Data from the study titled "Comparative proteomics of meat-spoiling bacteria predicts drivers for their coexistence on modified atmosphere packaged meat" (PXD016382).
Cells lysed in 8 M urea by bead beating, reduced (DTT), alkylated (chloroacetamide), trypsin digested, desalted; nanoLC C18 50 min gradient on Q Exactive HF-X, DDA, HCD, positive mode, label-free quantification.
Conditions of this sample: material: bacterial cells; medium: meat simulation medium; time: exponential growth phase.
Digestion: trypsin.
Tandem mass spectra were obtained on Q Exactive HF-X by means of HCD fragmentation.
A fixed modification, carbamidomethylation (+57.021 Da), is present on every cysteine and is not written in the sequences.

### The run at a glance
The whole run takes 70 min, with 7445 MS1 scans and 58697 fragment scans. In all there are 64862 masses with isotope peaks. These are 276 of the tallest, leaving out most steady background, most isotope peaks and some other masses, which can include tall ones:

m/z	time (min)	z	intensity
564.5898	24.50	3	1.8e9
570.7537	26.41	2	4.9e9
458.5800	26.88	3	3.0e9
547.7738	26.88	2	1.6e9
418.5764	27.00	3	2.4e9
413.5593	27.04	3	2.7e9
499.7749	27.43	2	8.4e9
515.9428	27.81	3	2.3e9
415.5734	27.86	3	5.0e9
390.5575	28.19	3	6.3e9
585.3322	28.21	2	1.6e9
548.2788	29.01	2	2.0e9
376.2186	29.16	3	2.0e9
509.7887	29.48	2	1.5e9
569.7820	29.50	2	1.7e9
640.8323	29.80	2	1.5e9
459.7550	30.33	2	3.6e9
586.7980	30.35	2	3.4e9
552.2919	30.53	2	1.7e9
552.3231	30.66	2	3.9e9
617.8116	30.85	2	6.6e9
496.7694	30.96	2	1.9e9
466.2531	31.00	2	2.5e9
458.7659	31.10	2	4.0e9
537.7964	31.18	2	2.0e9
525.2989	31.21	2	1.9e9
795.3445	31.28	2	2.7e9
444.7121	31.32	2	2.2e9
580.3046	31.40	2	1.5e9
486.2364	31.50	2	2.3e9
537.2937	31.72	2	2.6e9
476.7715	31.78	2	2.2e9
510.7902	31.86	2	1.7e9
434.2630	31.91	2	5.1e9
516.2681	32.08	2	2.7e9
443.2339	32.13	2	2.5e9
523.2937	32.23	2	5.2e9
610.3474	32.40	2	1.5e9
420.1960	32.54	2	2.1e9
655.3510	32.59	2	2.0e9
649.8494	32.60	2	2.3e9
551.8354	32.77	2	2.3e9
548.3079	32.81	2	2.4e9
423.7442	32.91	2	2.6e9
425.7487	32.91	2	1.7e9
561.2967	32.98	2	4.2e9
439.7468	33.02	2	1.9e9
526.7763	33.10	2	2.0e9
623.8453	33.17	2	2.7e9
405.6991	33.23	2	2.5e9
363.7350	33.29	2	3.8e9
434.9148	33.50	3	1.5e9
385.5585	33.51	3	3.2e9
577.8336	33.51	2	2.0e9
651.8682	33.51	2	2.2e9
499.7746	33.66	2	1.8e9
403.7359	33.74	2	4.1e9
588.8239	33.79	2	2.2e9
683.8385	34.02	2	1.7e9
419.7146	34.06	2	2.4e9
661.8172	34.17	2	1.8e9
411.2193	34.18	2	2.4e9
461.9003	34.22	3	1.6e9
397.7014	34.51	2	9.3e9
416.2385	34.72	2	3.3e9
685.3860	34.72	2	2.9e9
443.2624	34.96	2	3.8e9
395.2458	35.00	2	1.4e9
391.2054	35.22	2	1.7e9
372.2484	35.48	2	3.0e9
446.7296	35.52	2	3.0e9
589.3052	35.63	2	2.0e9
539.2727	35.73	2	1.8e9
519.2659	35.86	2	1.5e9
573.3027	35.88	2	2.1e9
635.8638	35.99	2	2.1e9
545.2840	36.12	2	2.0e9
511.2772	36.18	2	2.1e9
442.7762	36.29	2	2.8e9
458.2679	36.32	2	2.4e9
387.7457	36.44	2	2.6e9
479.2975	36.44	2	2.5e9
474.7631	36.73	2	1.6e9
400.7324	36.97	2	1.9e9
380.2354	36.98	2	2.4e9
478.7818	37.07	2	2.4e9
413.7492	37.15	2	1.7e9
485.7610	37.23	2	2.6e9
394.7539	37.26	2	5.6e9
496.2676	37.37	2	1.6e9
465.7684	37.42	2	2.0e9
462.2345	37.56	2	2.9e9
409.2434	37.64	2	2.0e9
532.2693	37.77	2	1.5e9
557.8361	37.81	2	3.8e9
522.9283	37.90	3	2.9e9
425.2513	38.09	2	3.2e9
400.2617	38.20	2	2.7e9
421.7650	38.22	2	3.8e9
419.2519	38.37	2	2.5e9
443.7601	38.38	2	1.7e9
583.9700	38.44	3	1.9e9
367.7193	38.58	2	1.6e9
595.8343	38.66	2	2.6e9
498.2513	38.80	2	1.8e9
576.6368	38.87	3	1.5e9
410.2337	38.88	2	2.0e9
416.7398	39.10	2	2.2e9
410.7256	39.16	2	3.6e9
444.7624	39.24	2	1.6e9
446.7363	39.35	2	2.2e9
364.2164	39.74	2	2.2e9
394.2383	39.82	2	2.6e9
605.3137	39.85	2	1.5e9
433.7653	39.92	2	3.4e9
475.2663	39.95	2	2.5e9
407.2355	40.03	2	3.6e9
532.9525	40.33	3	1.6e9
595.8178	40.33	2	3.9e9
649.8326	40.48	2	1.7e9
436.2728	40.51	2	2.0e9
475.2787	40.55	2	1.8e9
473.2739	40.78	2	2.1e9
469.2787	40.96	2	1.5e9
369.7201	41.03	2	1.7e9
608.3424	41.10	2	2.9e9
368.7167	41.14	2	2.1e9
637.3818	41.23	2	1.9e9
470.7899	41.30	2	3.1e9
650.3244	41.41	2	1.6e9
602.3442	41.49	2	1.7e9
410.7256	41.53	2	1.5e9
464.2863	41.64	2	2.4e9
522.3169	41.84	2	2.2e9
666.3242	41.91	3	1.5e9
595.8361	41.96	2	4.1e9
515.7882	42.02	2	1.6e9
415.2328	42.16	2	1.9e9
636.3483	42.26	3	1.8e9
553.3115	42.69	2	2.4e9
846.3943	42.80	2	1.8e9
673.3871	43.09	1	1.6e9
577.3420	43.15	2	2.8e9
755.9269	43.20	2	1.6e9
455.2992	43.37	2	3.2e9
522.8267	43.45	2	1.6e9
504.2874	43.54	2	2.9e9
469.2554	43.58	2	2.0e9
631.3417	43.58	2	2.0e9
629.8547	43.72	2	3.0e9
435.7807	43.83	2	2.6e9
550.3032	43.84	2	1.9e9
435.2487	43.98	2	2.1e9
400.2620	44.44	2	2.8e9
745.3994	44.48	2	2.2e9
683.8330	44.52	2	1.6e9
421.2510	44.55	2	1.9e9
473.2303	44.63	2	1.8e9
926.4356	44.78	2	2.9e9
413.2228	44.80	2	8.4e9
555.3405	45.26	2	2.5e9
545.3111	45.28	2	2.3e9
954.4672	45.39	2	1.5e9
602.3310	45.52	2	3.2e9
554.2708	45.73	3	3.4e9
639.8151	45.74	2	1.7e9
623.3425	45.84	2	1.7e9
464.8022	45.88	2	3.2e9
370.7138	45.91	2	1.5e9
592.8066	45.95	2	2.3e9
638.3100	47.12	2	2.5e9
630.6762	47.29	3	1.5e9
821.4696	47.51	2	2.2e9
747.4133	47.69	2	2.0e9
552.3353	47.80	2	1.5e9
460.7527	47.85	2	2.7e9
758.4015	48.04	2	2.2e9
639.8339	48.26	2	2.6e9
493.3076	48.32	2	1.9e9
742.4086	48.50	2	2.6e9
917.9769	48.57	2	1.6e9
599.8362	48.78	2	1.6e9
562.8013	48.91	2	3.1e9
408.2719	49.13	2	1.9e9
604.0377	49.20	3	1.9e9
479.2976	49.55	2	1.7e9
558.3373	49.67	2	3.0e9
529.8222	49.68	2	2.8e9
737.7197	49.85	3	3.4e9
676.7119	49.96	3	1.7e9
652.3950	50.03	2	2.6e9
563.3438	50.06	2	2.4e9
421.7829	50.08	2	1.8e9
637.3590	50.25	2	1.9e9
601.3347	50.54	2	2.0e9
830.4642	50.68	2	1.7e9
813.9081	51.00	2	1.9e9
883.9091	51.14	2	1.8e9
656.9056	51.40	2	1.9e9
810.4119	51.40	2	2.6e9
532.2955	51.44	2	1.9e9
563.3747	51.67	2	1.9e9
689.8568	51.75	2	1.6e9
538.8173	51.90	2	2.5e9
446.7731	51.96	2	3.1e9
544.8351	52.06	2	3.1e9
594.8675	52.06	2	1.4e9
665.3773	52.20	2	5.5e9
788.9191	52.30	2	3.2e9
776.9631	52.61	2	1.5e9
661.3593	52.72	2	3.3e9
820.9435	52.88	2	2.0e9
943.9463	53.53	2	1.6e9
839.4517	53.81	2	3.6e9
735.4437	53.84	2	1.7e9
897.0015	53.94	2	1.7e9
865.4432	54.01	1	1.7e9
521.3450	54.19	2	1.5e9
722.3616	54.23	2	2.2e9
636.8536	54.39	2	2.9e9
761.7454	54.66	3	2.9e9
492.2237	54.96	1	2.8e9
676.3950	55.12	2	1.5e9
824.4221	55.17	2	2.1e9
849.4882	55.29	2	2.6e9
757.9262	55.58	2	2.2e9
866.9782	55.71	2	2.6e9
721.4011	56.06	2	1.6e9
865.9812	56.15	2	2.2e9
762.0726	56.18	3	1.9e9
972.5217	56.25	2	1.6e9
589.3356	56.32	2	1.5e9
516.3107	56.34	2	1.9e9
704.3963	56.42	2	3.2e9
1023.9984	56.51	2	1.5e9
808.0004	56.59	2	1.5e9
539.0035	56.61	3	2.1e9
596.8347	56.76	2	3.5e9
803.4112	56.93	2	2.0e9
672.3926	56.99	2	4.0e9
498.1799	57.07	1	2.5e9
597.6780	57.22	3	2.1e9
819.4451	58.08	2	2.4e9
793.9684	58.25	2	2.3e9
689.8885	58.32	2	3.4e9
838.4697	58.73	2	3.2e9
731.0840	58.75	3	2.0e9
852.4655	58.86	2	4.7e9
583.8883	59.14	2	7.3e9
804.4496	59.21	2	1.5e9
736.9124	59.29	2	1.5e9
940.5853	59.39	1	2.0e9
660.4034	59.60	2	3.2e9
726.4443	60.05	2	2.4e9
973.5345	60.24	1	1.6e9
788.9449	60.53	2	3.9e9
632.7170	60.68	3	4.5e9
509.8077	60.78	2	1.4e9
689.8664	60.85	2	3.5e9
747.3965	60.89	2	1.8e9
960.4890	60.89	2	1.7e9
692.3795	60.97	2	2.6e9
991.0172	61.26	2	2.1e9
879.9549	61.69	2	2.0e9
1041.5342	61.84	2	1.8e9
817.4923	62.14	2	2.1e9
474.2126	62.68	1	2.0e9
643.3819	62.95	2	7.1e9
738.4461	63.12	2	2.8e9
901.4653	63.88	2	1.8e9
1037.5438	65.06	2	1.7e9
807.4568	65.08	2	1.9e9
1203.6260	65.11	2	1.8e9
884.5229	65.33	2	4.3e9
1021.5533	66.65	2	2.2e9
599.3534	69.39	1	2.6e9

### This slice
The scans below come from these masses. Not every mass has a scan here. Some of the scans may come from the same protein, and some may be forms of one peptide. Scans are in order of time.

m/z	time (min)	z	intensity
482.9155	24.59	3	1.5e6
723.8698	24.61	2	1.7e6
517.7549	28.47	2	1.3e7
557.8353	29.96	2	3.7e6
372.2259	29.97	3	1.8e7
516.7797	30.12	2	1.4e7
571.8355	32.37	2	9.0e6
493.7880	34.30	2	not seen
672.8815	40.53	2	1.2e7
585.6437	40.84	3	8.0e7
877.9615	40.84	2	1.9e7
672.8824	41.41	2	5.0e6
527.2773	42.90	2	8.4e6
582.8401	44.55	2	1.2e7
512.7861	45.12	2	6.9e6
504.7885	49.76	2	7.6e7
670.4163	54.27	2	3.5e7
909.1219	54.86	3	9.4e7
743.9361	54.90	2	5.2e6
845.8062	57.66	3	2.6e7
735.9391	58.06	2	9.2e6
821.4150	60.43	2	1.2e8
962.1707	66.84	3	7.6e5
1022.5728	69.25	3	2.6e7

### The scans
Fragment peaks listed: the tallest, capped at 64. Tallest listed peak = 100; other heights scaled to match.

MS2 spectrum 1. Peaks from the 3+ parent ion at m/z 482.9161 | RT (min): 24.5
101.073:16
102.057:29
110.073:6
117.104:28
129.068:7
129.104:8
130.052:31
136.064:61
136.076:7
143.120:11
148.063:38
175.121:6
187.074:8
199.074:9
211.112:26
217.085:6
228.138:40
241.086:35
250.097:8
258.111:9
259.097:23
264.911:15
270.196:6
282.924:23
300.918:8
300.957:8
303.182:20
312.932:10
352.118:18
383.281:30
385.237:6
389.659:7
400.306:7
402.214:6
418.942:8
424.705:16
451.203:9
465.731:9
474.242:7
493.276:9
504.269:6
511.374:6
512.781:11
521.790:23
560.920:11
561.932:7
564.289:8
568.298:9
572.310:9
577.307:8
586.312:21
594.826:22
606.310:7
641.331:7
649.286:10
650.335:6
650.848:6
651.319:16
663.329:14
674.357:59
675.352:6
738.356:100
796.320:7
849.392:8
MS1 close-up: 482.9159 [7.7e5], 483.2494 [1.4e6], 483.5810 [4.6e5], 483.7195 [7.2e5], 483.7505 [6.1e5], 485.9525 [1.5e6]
First choice: RIIKEESEGEQE - 99%
Peak identities: 101.07 imm(Q) | 102.06 imm(E) | 130.05 y1-H2O | 148.06 y1 | 258.11 y2-H2O | 259.10 y2-NH3 | 270.20 b2 | 383.28 b3 | 385.24 b6++ | 493.28 b8++ | 511.37 b4 | 512.78 b9-H2O++ | 521.79 b9++ | 577.31 b10-H2O++ | 586.31 b10++ | 641.33 b11-H2O++ | 650.34 b11++
Further peaks fit a co-eluting peptide: VQSSIEM[+15.9949]R [z=2] - 175.12 y1 | 228.14 b2 | 451.20 y3 | 564.29 y4 | 651.32 y5 | 738.36 y6

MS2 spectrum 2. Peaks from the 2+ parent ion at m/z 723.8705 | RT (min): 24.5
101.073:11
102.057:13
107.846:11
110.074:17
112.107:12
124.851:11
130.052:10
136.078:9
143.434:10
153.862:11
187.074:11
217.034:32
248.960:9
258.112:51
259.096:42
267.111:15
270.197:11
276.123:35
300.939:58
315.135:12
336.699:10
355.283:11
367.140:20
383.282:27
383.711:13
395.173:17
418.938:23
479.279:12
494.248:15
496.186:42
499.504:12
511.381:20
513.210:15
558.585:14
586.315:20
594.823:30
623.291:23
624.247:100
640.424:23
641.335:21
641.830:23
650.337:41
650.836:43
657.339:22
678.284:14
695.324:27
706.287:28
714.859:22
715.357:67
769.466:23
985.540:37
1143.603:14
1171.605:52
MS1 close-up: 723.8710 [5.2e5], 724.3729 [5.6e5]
The same neutral mass as scan 1, in a different charge state and at about the same time. Shared peaks include that scan's b2, b3, b4, b10++ and b11++.
First choice: RIIKEESEGEQE - 99%
Peak identities: 101.07 imm(Q) | 102.06 imm(E) | 130.05 y1-H2O | 187.07 int. EG | 258.11 y2-H2O | 259.10 y2-NH3 | 270.20 b2 | 276.12 y2 | 315.14 int. GEQ | 355.28 a3 | 383.28 b3 | 511.38 b4 | 586.32 b10++ | 640.42 b5 | 641.34 b11-H2O++ | 641.83 b11-NH3++ | 650.34 b11++ | 650.84 b11++ isotope | 714.86 prec-H2O++ | 715.36 prec-NH3++ | 769.47 b6 | 985.54 b8 | 1171.61 b10

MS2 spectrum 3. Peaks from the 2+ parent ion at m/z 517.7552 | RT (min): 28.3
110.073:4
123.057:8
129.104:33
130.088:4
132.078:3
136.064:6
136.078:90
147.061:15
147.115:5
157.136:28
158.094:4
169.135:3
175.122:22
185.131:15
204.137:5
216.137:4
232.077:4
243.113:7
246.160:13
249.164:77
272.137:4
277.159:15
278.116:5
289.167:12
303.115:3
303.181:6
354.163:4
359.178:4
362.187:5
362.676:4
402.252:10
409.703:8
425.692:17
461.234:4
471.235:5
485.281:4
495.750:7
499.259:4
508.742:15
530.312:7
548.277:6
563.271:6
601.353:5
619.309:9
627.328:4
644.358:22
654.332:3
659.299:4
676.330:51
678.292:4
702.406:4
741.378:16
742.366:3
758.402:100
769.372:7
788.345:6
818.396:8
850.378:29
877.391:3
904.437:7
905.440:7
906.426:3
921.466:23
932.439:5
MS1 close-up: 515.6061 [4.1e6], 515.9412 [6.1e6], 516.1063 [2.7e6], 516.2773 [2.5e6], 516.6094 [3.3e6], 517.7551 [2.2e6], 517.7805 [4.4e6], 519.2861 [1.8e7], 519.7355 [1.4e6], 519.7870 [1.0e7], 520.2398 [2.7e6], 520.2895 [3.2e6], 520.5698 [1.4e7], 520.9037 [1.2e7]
First choice: DDTTALNGAR picked at isotope +1 - 60%
Peak identities: 158.09 y1-NH3 | 175.12 y1 | 246.16 y2 | 303.18 y3 | 508.74 prec-NH3++ | 530.31 y5 | 601.35 y6 | 702.41 y7 | 788.35 b8

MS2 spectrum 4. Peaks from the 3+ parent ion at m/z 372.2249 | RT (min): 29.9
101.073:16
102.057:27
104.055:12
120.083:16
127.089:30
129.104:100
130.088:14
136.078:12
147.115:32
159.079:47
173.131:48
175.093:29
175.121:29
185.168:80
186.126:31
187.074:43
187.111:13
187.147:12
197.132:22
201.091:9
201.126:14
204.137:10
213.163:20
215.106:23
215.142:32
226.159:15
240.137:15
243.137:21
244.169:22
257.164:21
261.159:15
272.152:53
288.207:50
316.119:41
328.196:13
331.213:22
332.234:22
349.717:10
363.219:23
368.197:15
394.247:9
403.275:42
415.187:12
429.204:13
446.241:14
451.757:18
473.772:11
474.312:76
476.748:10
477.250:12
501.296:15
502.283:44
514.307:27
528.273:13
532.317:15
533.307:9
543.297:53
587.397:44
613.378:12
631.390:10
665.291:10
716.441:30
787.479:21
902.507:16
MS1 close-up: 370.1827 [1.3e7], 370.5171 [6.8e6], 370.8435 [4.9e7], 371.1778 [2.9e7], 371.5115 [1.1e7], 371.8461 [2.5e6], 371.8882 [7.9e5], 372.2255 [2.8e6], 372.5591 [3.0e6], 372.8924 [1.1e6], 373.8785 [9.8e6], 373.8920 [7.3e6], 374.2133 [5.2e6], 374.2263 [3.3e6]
First choice: IVDAEIAAGKK - 98%
Peak identities: 102.06 imm(E) | 129.10 y1-H2O | 130.09 y1-NH3 | 147.12 y1 | 185.17 a2 | 213.16 b2 | 257.16 int. AGK | 316.12 int. DAE | 328.20 b3 | 332.23 y3 | 349.72 y7-H2O++ | 394.25 y8++ | 403.28 y4 | 415.19 int. VDAE | 429.20 int. DAEI | 451.76 y9++ | 474.31 y5 | 501.30 y10++ | 528.27 b5 | 587.40 y6 | 716.44 y7 | 787.48 y8 | 902.51 y9

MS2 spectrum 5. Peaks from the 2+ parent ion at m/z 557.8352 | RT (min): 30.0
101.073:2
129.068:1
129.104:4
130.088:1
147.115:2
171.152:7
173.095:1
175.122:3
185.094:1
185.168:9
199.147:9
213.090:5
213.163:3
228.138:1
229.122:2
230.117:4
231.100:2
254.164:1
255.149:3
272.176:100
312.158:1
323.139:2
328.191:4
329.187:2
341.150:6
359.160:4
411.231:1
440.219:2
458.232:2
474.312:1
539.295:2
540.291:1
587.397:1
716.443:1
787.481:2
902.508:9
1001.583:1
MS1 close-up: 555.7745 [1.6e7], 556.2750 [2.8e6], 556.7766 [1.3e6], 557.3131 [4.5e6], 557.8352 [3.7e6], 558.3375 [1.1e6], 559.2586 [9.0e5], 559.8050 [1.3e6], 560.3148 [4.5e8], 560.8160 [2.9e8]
The same neutral mass as scan 4, at another charge and at about the same time. The peaks in common include that scan's b2, b3, y1, y5, y6, y7, y8 and y9.
First choice: IVDAEIAAGKK - 99%
Peak identities: 129.10 y1-H2O | 130.09 y1-NH3 | 147.12 y1 | 185.17 a2 | 213.16 b2 | 328.19 b3 | 474.31 y5 | 587.40 y6 | 716.44 y7 | 787.48 y8 | 902.51 y9 | 1001.58 y10

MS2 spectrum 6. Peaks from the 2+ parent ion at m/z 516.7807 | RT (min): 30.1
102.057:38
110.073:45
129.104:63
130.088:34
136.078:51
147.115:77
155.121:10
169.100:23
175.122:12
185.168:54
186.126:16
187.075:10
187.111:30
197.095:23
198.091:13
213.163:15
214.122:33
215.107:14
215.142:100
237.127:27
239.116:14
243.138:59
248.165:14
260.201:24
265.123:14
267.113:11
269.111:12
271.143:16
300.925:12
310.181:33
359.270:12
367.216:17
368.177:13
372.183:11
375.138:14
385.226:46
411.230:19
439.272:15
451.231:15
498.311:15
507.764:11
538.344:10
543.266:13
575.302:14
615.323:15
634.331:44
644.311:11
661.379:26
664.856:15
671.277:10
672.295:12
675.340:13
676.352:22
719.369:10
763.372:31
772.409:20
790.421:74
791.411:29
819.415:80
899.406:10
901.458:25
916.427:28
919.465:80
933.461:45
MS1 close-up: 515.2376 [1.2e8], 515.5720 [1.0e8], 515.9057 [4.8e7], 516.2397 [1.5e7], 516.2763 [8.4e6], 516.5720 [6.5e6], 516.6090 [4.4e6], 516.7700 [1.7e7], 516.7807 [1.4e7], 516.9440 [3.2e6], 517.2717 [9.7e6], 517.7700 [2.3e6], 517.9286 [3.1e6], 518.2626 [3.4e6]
First choice: IEEYIHTK - 99%
Peak identities: 102.06 imm(E) | 110.07 imm(H) | 129.10 y1-H2O | 130.09 y1-NH3 | 136.08 imm(Y) | 147.12 y1 | 215.14 a2 | 239.12 int. HT | 243.14 b2 | 248.17 y2 | 367.22 y3-H2O | 372.18 b3 | 385.23 y3 | 451.23 y7-H2O++ | 498.31 y4 | 543.27 int. EYIH | 661.38 y5 | 772.41 y6-H2O | 790.42 y6 | 901.46 y7-H2O | 919.47 y7
Further peaks fit a co-eluting peptide: VNGQCDVLK [z=2] - 214.12 b2 | 260.20 y2 | 271.14 b3 | 359.27 y3 | 634.33 y5 | 819.42 y7 | 933.46 y8

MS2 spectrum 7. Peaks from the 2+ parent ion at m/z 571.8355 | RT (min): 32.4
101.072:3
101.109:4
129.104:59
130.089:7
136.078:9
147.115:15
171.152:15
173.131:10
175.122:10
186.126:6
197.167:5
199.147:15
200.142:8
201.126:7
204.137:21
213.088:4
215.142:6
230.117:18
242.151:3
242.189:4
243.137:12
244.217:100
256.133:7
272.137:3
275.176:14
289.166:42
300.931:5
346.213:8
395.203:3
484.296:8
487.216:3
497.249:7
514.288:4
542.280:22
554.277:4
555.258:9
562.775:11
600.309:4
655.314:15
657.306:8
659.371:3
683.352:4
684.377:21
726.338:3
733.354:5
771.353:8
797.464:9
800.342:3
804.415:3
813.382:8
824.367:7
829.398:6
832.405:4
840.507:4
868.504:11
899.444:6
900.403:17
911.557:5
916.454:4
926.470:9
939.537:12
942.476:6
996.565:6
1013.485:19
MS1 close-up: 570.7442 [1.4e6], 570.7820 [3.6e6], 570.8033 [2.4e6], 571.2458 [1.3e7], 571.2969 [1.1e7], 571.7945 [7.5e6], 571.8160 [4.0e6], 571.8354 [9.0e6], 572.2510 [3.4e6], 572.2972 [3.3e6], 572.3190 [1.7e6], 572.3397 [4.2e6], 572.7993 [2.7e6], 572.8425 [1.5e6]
First choice: RIVDAEIAAGK - 90%
Peak identities: 101.11 imm(K) | 129.10 y1-H2O | 130.09 y1-NH3 | 147.12 y1 | 186.13 y2-H2O | 204.14 y2 | 275.18 y3 | 346.21 y4 | 484.30 b4 | 684.38 b6 | 797.46 b7 | 840.51 a8 | 868.50 b8 | 939.54 b9 | 996.57 b10

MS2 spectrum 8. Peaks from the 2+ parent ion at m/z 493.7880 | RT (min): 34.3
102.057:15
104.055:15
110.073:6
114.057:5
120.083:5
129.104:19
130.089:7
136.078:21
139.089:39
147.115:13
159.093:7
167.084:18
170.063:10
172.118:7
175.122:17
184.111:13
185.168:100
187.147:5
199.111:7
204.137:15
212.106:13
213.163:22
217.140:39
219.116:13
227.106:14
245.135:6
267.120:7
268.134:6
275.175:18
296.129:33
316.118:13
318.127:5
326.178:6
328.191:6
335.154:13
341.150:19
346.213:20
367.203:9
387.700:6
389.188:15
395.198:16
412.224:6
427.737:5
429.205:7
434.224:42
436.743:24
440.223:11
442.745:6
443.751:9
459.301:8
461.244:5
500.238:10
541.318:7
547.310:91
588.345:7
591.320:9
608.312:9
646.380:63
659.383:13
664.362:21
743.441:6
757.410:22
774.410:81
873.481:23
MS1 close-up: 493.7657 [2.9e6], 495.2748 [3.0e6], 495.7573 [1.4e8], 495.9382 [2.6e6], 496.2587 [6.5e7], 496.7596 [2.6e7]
Against scan 4, the neutral mass is about 128.09 Da lighter. The peaks in common include scan 4's b2, b3 and y1. Moved by the same mass: that scan's y3 to 204.14 (y2 here), y4 to 275.18 (y3 here), y5 to 346.21 (y4 here), y6 to 459.30 (y5 here), y7 to 588.35 (y6 here).
First choice: IVDAEIAAGK - 99%
Peak identities: 102.06 imm(E) | 129.10 y1-H2O | 130.09 y1-NH3 | 147.12 y1 | 185.17 a2 | 204.14 y2 | 213.16 b2 | 275.18 y3 | 316.12 int. DAE | 328.19 b3 | 346.21 y4 | 429.21 int. DAEI | 459.30 y5 | 588.35 y6 | 659.38 y7 | 774.41 y8 | 873.48 y9

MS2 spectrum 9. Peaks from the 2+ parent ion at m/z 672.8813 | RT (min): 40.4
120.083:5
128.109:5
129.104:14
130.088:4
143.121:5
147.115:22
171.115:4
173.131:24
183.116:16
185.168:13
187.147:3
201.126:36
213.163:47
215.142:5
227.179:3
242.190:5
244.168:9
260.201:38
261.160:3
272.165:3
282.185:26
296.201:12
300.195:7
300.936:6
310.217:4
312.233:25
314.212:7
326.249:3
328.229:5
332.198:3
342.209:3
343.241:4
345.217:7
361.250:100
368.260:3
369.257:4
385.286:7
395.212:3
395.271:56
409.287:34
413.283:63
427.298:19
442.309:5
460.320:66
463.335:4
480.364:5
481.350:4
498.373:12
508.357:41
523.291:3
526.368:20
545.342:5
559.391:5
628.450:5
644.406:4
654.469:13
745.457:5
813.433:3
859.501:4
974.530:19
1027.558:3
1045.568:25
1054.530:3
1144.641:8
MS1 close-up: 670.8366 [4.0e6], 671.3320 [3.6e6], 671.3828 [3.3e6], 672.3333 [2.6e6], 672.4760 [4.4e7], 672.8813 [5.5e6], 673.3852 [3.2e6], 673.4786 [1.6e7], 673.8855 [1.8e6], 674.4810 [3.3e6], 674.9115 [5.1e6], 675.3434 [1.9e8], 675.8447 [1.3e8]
First choice: VTVAN[+0.9840]NTVSLTPK - 98%
Peak identities: 129.10 y1-H2O | 130.09 y1-NH3 | 147.12 y1 | 173.13 a2 | 183.12 b2-H2O | 201.13 b2 | 244.17 y2 | 272.17 int. TVA | 282.19 b3-H2O | 300.20 b3 | 345.22 y3 | 523.29 y10++ | 545.34 y5 | 644.41 y6 | 745.46 y7 | 859.50 y8 | 974.53 y9 | 1027.56 y10-H2O | 1045.57 y10 | 1144.64 y11

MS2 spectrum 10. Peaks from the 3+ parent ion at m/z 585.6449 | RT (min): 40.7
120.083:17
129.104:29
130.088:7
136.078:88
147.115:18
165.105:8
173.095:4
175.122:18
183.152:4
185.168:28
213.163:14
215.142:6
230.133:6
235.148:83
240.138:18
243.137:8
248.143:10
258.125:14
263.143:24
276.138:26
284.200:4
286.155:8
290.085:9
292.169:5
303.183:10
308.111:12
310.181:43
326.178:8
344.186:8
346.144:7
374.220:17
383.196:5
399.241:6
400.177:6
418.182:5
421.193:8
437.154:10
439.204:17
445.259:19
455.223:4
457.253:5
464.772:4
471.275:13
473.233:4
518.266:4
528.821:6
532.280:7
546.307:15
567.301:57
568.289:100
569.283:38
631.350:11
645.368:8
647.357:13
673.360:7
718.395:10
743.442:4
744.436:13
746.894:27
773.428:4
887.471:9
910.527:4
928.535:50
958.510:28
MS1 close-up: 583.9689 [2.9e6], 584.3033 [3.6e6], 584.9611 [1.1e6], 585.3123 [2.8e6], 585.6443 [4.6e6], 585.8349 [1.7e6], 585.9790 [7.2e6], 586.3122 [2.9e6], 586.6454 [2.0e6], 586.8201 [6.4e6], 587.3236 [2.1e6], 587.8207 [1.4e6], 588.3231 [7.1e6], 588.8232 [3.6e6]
First choice: YVFCEKPLATTAAGAR - 99%
Peak identities: 120.08 imm(F) | 136.08 imm(Y) | 175.12 y1 | 235.15 a2 | 263.14 b2 | 286.16 y3-NH3 | 303.18 y3 | 374.22 y4 | 418.18 int. CEK | 437.15 int. FCE | 445.26 y5 | 464.77 y10++ | 528.82 y11++ | 546.31 y6 | 647.36 y7 | 673.36 y13++ | 718.40 y8 | 746.89 y14++ | 910.53 y10-H2O | 928.54 y10
Further peaks fit a co-eluting peptide: VIANQIDEIR [z=2] - 213.16 b2 | 284.20 b3 | 532.28 y4 | 645.37 y5 | 773.43 y6 | 887.47 y7 | 958.51 y8

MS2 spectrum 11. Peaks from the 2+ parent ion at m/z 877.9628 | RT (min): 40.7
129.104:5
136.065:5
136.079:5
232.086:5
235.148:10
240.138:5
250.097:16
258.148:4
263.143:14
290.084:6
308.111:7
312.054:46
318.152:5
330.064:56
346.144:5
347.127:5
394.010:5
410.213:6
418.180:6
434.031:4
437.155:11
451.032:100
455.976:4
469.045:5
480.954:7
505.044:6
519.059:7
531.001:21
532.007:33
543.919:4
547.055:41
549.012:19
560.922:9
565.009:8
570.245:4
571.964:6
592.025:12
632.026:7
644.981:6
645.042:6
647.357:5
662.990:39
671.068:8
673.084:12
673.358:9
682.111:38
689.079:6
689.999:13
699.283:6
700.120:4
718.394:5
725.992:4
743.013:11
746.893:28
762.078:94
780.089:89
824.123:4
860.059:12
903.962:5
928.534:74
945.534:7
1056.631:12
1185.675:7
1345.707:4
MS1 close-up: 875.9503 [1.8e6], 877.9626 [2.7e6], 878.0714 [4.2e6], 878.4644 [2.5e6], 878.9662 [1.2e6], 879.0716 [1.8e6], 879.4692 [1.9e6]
Same neutral mass as scan 10, in a different charge state and at about the same time. The peaks in common include that scan's b2, y7, y8, y10, y13++ and y14++.
First choice: YVFCEKPLATTAAGAR - 90%
Peak identities: 136.08 imm(Y) | 235.15 a2 | 263.14 b2 | 410.21 b3 | 570.25 b4 | 647.36 y7 | 673.36 y13++ | 718.39 y8 | 746.89 y14++ | 928.53 y10 | 1056.63 y11 | 1185.68 y12 | 1345.71 y13

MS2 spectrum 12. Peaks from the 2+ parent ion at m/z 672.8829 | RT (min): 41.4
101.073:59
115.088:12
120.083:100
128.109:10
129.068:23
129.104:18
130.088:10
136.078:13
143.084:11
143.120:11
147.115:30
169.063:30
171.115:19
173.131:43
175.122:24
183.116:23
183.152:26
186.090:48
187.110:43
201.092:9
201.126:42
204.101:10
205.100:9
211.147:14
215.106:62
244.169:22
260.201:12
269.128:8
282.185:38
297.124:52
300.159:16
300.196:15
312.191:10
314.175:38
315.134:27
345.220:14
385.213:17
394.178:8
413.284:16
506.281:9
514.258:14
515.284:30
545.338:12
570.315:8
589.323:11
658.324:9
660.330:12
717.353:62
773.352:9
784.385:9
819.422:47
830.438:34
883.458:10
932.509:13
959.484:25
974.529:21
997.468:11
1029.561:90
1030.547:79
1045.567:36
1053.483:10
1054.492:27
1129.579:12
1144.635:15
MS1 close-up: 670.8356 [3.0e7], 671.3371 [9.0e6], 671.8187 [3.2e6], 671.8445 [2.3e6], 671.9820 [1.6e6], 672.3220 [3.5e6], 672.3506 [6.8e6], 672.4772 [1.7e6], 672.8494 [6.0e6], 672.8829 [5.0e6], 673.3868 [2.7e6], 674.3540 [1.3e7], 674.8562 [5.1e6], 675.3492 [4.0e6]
The same precursor as scan 9. Recurring here: that scan's b3, y1, y2, y3, y5, y9, y10 and y11.
First choice: VTVAN[+0.9840]NTVSLTPK - 50%; VTVANN[+0.9840]TVSLTPK - 45%
The doubt is over which residue is modified.
Peak identities for the first candidate: 129.10 y1-H2O | 130.09 y1-NH3 | 147.12 y1 | 173.13 a2 | 183.12 b2-H2O | 201.13 b2 | 244.17 y2 | 282.19 b3-H2O | 300.20 b3 | 345.22 y3 | 545.34 y5 | 974.53 y9 | 1045.57 y10 | 1144.64 y11

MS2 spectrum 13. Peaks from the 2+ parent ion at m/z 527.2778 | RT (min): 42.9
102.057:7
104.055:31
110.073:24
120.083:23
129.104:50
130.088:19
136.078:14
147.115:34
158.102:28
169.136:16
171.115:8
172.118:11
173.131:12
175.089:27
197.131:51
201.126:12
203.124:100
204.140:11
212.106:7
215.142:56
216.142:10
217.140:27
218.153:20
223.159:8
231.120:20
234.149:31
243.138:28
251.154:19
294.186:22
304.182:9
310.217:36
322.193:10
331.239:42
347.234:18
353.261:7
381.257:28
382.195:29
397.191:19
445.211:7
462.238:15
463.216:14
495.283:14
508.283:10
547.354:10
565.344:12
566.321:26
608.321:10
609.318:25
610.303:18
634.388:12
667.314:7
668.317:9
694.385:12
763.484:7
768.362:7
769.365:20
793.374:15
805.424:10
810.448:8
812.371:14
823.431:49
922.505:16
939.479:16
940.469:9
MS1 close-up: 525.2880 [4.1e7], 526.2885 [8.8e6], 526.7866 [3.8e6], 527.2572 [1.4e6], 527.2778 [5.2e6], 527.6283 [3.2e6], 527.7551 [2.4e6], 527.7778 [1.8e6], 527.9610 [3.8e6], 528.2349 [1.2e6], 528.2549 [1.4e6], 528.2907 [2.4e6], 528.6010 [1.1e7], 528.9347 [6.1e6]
First choice: MVEETGIFK - 99%
Peak identities: 102.06 imm(E) | 104.06 imm(M) | 120.08 imm(F) | 129.10 y1-H2O | 130.09 y1-NH3 | 147.12 y1 | 203.12 a2 | 231.12 b2 | 294.19 y2 | 565.34 y5 | 694.39 y6 | 805.42 y7-H2O | 823.43 y7 | 922.51 y8

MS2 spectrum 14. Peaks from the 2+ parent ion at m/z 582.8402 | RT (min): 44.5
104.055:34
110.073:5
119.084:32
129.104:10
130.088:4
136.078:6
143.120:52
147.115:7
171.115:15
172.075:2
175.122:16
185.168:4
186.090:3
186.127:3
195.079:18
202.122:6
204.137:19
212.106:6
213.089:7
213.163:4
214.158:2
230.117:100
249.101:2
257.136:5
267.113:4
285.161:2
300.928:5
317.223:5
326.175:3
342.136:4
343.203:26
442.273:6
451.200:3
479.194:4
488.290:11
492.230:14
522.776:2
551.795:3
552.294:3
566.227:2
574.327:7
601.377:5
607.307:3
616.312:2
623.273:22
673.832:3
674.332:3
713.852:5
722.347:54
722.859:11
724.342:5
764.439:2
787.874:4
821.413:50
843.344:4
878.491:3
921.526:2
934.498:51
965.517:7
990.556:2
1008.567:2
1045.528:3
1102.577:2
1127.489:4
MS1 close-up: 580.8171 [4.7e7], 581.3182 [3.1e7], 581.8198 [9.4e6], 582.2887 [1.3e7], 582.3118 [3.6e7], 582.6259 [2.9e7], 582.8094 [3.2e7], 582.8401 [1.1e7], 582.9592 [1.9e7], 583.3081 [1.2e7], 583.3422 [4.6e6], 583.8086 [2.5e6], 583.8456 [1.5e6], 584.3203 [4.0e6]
First choice: RLLAMYLER - 80%
Peak identities: 104.06 imm(M) | 136.08 imm(Y) | 175.12 y1 | 574.33 prec-NH3++ | 990.56 b8 | 1008.57 y8

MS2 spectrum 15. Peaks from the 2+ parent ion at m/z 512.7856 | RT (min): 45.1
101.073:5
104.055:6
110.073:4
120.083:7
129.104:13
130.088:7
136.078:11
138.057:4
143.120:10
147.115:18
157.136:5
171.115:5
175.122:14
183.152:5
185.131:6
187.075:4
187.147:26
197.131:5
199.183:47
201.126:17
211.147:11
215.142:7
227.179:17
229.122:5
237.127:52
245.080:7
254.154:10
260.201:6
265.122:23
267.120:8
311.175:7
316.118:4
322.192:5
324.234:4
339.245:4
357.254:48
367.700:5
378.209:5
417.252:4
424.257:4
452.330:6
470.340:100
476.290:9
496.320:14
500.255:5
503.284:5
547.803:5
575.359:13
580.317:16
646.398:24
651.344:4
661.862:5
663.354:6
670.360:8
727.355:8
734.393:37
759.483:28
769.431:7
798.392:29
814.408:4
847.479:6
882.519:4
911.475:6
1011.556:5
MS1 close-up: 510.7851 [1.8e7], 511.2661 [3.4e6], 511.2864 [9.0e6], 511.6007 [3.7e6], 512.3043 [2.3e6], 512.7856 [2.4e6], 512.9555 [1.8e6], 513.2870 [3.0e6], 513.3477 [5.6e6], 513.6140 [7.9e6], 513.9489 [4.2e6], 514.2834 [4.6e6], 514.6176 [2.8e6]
First choice: LLAM[+15.9949]YLER - 99%
Peak identities: 104.06 imm(M) | 136.08 imm(Y) | 175.12 y1 | 199.18 a2 | 227.18 b2 | 417.25 y3 | 580.32 y4 | 663.35 y5-CH4SO | 727.36 y5 | 734.39 y6-CH4SO | 798.39 y6 | 847.48 y7-CH4SO | 911.48 y7
Further peaks fit a co-eluting peptide: VADEIEIVGIHDTK [z=3] - 147.12 y1 | 171.12 b2 | 500.26 y4 | 670.36 y6 | 769.43 y7 | 882.52 y8 | 1011.56 y9

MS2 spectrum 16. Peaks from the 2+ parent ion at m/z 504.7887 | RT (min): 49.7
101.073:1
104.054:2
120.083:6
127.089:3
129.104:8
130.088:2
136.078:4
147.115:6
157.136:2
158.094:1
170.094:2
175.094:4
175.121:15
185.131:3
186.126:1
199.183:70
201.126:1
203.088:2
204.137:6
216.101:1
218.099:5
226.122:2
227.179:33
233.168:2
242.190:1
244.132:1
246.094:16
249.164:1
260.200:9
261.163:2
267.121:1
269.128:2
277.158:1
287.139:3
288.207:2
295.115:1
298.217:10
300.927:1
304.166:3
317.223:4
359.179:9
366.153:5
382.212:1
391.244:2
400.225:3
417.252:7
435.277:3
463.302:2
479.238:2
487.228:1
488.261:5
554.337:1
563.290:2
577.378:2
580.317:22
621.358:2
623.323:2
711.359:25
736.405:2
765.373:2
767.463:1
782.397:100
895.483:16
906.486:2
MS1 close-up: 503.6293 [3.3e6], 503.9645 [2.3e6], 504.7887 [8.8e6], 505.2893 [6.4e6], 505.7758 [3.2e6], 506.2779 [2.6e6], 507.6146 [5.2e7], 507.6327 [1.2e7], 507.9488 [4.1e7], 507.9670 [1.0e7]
Relative to scan 15, the neutral mass is about 15.99 Da lighter. Shared peaks include that scan's b2, y1, y3 and y4. Shifted by that mass: that scan's y5 to 711.36, y6 to 782.40, y7 to 895.48.
First choice: LLAMYLER - 99%
Peak identities: 104.05 imm(M) | 136.08 imm(Y) | 157.14 int. LA-CO | 158.09 y1-NH3 | 175.09 int. AM-CO | 175.12 y1 | 185.13 int. LA | 199.18 a2 | 203.09 int. AM | 227.18 b2 | 249.16 int. YL-CO | 267.12 int. MY-CO | 277.16 int. YL | 287.14 y2-NH3 | 295.12 int. MY | 298.22 b3 | 304.17 y2 | 366.15 int. AMY | 400.23 y3-NH3 | 417.25 y3 | 479.24 int. LAMY | 563.29 y4-NH3 | 580.32 y4 | 711.36 y5 | 765.37 y6-NH3 | 782.40 y6 | 895.48 y7

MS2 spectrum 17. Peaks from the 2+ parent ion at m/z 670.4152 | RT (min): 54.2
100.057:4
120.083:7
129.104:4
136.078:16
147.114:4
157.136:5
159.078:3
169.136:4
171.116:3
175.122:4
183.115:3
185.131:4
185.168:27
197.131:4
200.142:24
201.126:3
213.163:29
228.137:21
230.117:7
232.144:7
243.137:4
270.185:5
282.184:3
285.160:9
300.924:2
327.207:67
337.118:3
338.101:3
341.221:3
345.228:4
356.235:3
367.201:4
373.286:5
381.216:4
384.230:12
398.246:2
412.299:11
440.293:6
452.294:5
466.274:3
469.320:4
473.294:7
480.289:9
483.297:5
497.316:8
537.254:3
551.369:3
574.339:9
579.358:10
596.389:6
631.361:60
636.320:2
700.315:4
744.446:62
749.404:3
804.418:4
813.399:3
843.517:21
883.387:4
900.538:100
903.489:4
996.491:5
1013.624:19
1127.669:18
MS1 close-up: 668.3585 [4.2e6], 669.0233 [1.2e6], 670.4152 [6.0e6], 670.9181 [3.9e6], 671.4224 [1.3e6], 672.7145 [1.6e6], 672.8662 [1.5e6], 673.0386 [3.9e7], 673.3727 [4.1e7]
First choice: VLNIGVIGTGAIGR - 99%
Peak identities: 157.14 int. AI-CO | 159.08 int. GT | 171.12 int. IG | 175.12 y1 | 185.13 int. AI | 185.17 a2 | 200.14 int. LN-CO | 213.16 b2 | 228.14 int. LN | 230.12 int. TGA | 232.14 y2 | 270.19 int. IGV | 285.16 int. NIG | 327.21 b3 | 341.22 int. LNI | 345.23 y3 | 384.23 int. NIGV | 398.25 int. LNIG | 412.30 a4 | 440.29 b4 | 469.32 a5 | 473.29 y5 | 480.29 b5-NH3 | 497.32 b5 | 574.34 y6 | 579.36 b6-NH3 | 596.39 b6 | 631.36 y7 | 744.45 y8 | 843.52 y9 | 900.54 y10 | 1013.62 y11 | 1127.67 y12

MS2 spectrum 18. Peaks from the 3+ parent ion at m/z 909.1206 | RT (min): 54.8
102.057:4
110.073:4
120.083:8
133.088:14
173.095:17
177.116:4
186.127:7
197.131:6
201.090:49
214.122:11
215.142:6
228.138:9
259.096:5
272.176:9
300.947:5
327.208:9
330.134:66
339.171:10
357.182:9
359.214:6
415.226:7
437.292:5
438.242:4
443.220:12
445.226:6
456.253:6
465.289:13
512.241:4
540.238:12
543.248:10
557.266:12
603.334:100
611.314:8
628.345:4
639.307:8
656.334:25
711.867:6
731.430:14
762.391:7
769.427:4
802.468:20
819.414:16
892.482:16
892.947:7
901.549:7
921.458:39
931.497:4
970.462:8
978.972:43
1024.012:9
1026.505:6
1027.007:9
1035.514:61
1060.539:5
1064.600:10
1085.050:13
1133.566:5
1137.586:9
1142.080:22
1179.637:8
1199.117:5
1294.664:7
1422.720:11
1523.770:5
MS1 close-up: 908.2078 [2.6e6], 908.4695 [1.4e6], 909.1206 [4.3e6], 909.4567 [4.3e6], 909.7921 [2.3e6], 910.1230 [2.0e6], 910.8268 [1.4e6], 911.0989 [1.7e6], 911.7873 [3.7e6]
First choice: AEEINVIDGFNTGADDYVAKPFSPR - 99%
Peak identities: 102.06 imm(E) | 120.08 imm(F) | 173.10 a2 | 186.13 int. NV-CO | 201.09 b2 | 214.12 int. NV | 228.14 int. IN | 259.10 int. EE | 272.18 y2 | 327.21 int. INV | 330.13 b3 | 339.17 int. EIN-H2O | 357.18 int. EIN | 415.23 a4 | 443.22 b4 | 456.25 int. EINV | 540.24 b5-NH3 | 557.27 b5 | 603.33 y5 | 639.31 b6-NH3 | 656.33 b6 | 711.87 y13++ | 731.43 y6 | 762.39 y14++ | 769.43 b7 | 802.47 y7 | 819.41 y15++ | 892.95 y16++ | 921.46 y17++ | 970.46 y18-NH3++ | 978.97 y18++ | 1026.51 y19-H2O++ | 1027.01 y19-NH3++ | 1035.51 y19++ | 1064.60 y9 | 1085.05 y20++ | 1133.57 y21-NH3++ | 1142.08 y21++ | 1179.64 y10 | 1294.66 y11 | 1422.72 y13 | 1523.77 y14

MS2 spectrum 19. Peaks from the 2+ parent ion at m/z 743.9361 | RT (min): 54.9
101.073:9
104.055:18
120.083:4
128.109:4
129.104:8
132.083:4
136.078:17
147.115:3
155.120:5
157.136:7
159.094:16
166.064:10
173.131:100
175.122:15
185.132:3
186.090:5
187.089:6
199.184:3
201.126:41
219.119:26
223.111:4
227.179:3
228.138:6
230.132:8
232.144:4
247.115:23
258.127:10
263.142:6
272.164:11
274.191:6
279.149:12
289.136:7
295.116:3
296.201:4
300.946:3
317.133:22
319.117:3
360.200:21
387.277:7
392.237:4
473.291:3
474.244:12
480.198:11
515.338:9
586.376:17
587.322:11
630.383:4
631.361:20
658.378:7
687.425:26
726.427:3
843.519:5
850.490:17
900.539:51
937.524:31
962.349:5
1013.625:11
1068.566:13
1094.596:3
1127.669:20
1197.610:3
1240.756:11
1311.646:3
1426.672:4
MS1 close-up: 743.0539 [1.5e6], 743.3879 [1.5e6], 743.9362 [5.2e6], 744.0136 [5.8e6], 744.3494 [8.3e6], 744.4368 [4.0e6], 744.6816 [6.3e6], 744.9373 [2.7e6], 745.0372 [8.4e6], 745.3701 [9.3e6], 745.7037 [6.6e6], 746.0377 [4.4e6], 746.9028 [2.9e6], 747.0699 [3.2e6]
Against scan 17, this peptide measures about 147.04 Da heavier. The peaks in common include that scan's y1, y2, y5, y7, y9, y10, y11 and y12. Shifted by that mass: that scan's b2 to 360.20 (b3 here), b3 to 474.24 (b4 here).
First choice: M[+15.9949]VLNIGVIGTGAIGR - 99%
Peak identities: 104.06 imm(M) | 175.12 y1 | 219.12 a2 | 232.14 y2 | 247.12 b2 | 272.16 int. IGT | 296.20 b3-CH4SO | 360.20 b3 | 473.29 y5 | 474.24 b4 | 631.36 y7 | 843.52 y9 | 900.54 y10 | 1013.63 y11 | 1127.67 y12 | 1240.76 y13

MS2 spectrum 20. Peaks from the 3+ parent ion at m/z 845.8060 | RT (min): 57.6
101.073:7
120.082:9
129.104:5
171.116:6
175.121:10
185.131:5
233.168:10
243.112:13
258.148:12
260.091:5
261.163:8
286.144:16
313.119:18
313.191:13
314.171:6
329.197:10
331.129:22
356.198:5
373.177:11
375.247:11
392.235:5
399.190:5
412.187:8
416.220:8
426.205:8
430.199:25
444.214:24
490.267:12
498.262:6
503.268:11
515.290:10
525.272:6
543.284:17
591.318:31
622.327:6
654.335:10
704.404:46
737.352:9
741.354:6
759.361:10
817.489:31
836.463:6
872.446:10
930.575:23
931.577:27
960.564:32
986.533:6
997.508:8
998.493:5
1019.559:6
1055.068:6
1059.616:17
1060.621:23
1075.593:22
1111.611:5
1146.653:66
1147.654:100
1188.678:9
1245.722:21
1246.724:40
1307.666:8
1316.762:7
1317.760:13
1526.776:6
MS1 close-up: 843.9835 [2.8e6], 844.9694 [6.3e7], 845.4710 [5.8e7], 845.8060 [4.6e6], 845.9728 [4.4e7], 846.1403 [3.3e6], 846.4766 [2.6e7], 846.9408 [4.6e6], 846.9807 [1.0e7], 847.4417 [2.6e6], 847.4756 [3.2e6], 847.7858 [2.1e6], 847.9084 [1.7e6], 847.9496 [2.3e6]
First choice: IAQLAAAQIKPGDFIFIDSGTTTR picked at isotope +1 - 90%
Peak identities: 101.07 imm(Q) | 120.08 imm(F) | 175.12 y1 | 185.13 b2 | 313.19 b3 | 622.33 y6 | 704.40 b14-NH3++ | 737.35 y7 | 997.51 y9 | 1019.56 y19++ | 1055.07 y20++ | 1111.61 y21++ | 1526.78 y14

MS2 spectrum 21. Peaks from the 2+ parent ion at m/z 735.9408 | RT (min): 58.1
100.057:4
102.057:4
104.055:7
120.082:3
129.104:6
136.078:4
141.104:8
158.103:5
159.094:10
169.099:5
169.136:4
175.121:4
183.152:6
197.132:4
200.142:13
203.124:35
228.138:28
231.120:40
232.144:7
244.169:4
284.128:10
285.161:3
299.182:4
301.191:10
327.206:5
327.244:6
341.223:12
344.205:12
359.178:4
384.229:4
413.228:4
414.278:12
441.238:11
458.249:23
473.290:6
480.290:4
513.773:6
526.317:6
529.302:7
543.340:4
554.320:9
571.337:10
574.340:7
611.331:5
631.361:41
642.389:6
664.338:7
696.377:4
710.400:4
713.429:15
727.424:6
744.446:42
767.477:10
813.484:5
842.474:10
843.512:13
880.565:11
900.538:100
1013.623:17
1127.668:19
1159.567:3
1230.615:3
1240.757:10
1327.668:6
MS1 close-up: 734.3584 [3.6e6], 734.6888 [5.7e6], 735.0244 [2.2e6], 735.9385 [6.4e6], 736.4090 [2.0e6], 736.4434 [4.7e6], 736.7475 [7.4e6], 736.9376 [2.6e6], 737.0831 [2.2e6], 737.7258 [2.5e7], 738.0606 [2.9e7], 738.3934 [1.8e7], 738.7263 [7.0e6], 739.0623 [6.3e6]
Relative to scan 19, this peptide measures about 15.99 Da lighter. The peaks in common include that scan's y2, y5, y7, y9, y10, y11, y12 and y13. Moved by the same mass: that scan's b2 to 231.12, b3 to 344.21, b4 to 458.25.
First choice: MVLNIGVIGTGAIGR - 99%
Peak identities: 104.06 imm(M) | 175.12 y1 | 200.14 int. LN-CO | 203.12 a2 | 228.14 int. LN | 231.12 b2 | 232.14 y2 | 285.16 int. NIG | 327.21 int. VLN | 341.22 int. LNI | 344.21 b3 | 384.23 int. NIGV | 458.25 b4 | 473.29 y5 | 543.34 a5 | 571.34 b5 | 574.34 y6 | 611.33 b6-NH3 | 631.36 y7 | 710.40 b7-NH3 | 727.42 b7 | 744.45 y8 | 843.51 y9 | 900.54 y10 | 1013.62 y11 | 1127.67 y12 | 1240.76 y13

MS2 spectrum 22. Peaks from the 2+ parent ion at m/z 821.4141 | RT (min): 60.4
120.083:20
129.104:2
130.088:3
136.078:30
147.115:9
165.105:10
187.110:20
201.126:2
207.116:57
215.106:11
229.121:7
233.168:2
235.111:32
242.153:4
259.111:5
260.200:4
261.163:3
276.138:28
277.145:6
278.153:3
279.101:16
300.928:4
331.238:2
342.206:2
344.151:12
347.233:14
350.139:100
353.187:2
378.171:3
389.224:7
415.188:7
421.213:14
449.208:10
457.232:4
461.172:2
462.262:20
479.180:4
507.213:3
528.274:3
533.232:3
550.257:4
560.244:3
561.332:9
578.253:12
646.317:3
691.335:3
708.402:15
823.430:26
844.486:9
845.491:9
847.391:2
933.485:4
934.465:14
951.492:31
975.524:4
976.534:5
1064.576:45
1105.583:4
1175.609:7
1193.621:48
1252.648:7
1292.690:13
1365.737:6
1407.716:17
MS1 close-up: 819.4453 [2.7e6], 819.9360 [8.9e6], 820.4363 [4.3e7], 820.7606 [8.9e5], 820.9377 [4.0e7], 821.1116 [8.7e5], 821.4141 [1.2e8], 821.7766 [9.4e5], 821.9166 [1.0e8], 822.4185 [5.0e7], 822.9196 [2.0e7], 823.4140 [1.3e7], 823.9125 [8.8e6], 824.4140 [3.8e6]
First choice: AYDVELQDFVDSIK - 99%
Peak identities: 120.08 imm(F) | 129.10 y1-H2O | 130.09 y1-NH3 | 136.08 imm(Y) | 147.12 y1 | 187.11 int. DV-CO | 201.13 int. SI | 207.12 a2 | 215.11 int. DV | 229.12 int. VE | 235.11 b2 | 242.15 int. LQ | 260.20 y2 | 279.10 int. YD | 342.21 int. VEL | 344.15 int. DVE | 347.23 y3 | 350.14 b3 | 378.17 int. YDV | 421.21 a4 | 449.21 b4 | 457.23 int. DVEL | 462.26 y4 | 507.21 int. YDVE | 550.26 a5 | 560.24 b5-H2O | 561.33 y5 | 578.25 b5 | 691.34 b6 | 708.40 y6 | 823.43 y7 | 933.49 y8-H2O | 934.47 y8-NH3 | 951.49 y8 | 1064.58 y9 | 1175.61 y10-H2O | 1193.62 y10 | 1292.69 y11 | 1407.72 y12
Further peaks fit a co-eluting peptide: FQLFEMPSETVLAK [z=2] - 276.14 b2 | 331.24 y3 | 389.22 b3 | 844.49 y8 | 975.52 y9

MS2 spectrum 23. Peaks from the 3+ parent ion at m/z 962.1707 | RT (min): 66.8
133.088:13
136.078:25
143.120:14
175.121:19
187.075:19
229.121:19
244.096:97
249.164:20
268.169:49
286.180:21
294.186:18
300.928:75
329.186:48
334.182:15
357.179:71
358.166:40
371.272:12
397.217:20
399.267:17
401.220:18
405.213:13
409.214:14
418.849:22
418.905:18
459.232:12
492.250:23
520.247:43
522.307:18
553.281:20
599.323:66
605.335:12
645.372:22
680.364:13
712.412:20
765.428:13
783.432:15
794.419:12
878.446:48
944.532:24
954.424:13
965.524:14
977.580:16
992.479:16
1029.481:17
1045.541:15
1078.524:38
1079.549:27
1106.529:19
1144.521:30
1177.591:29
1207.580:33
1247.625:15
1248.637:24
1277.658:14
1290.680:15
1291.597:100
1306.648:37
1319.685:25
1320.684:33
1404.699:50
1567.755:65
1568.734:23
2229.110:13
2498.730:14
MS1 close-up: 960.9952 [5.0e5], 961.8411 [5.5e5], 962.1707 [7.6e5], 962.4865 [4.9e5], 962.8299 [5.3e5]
First choice: ATLLTYMPLADVSTVVTNNPIDNTYR picked at isotope +2 - 90%
Peak identities: 136.08 imm(Y) | 175.12 y1 | 268.17 b3-H2O | 286.18 b3 | 371.27 a4 | 399.27 b4 | 553.28 y4 | 645.37 b6-H2O | 794.42 b7 | 878.45 y7 | 992.48 y8 | 1106.53 y9 | 1207.58 y10 | 1306.65 y11

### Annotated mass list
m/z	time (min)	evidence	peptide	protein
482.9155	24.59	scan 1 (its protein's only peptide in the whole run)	RIIKEESEGEQE	Heme ABC transporter (A0A1D2K446) (rests on one peptide)
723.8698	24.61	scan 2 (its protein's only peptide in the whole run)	RIIKEESEGEQE	Heme ABC transporter (A0A1D2K446) (rests on one peptide)
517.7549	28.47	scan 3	DDTTALNGAR picked at isotope +1 (uncertain)	purC, if the peptide is right
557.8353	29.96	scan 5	IVDAEIAAGKK	iolG
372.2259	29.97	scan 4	IVDAEIAAGKK	iolG
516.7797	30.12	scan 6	IEEYIHTK	iolR
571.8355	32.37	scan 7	RIVDAEIAAGK	iolG
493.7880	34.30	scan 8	IVDAEIAAGK	iolG
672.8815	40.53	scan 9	VTVAN[+0.9840]NTVSLTPK	resD
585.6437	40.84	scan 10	YVFCEKPLATTAAGAR	iolG
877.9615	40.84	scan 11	YVFCEKPLATTAAGAR	iolG
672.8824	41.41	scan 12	VTVAN[+0.9840]NTVSLTPK (site uncertain)	resD
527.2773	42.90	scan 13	MVEETGIFK	glnK
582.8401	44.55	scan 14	RLLAMYLER (uncertain)	resD, if the peptide is right
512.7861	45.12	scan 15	LLAM[+15.9949]YLER	resD
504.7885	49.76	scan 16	LLAMYLER	resD
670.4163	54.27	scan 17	VLNIGVIGTGAIGR	iolG
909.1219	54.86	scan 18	AEEINVIDGFNTGADDYVAKPFSPR	resD
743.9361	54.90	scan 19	M[+15.9949]VLNIGVIGTGAIGR	iolG
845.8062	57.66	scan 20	IAQLAAAQIKPGDFIFIDSGTTTR picked at isotope +1	iolR
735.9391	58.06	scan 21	MVLNIGVIGTGAIGR	iolG
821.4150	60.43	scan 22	AYDVELQDFVDSIK	iolG
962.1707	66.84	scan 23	ATLLTYMPLADVSTVVTNNPIDNTYR picked at isotope +2	iolR
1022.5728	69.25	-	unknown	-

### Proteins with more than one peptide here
- Scans 4, 5, 7, 8, 10, 11, 17, 19, 21 and 22: 7 peptides of Inositol 2-dehydrogenase/D-chiro-inositol 3-dehydrogenase (iolG, A0A2X0QQ73). These scans cover residues 1-15, 92-119 and 279-292 of its 337 residues.
- Scans 6, 20 and 23: 3 peptides of DeoR/GlpR transcriptional regulator (iolR, A0A1D2KT05). These scans cover residues 9-16, 80-103 and 213-238 of its 252 residues.
- Scans 9, 12, 15, 16 and 18: 3 peptides of Two-component response regulator (resD, A0A2X0RMS0). These scans cover residues 22-29, 88-112 and 155-167 of its 240 residues. Scan 14 may belong here too.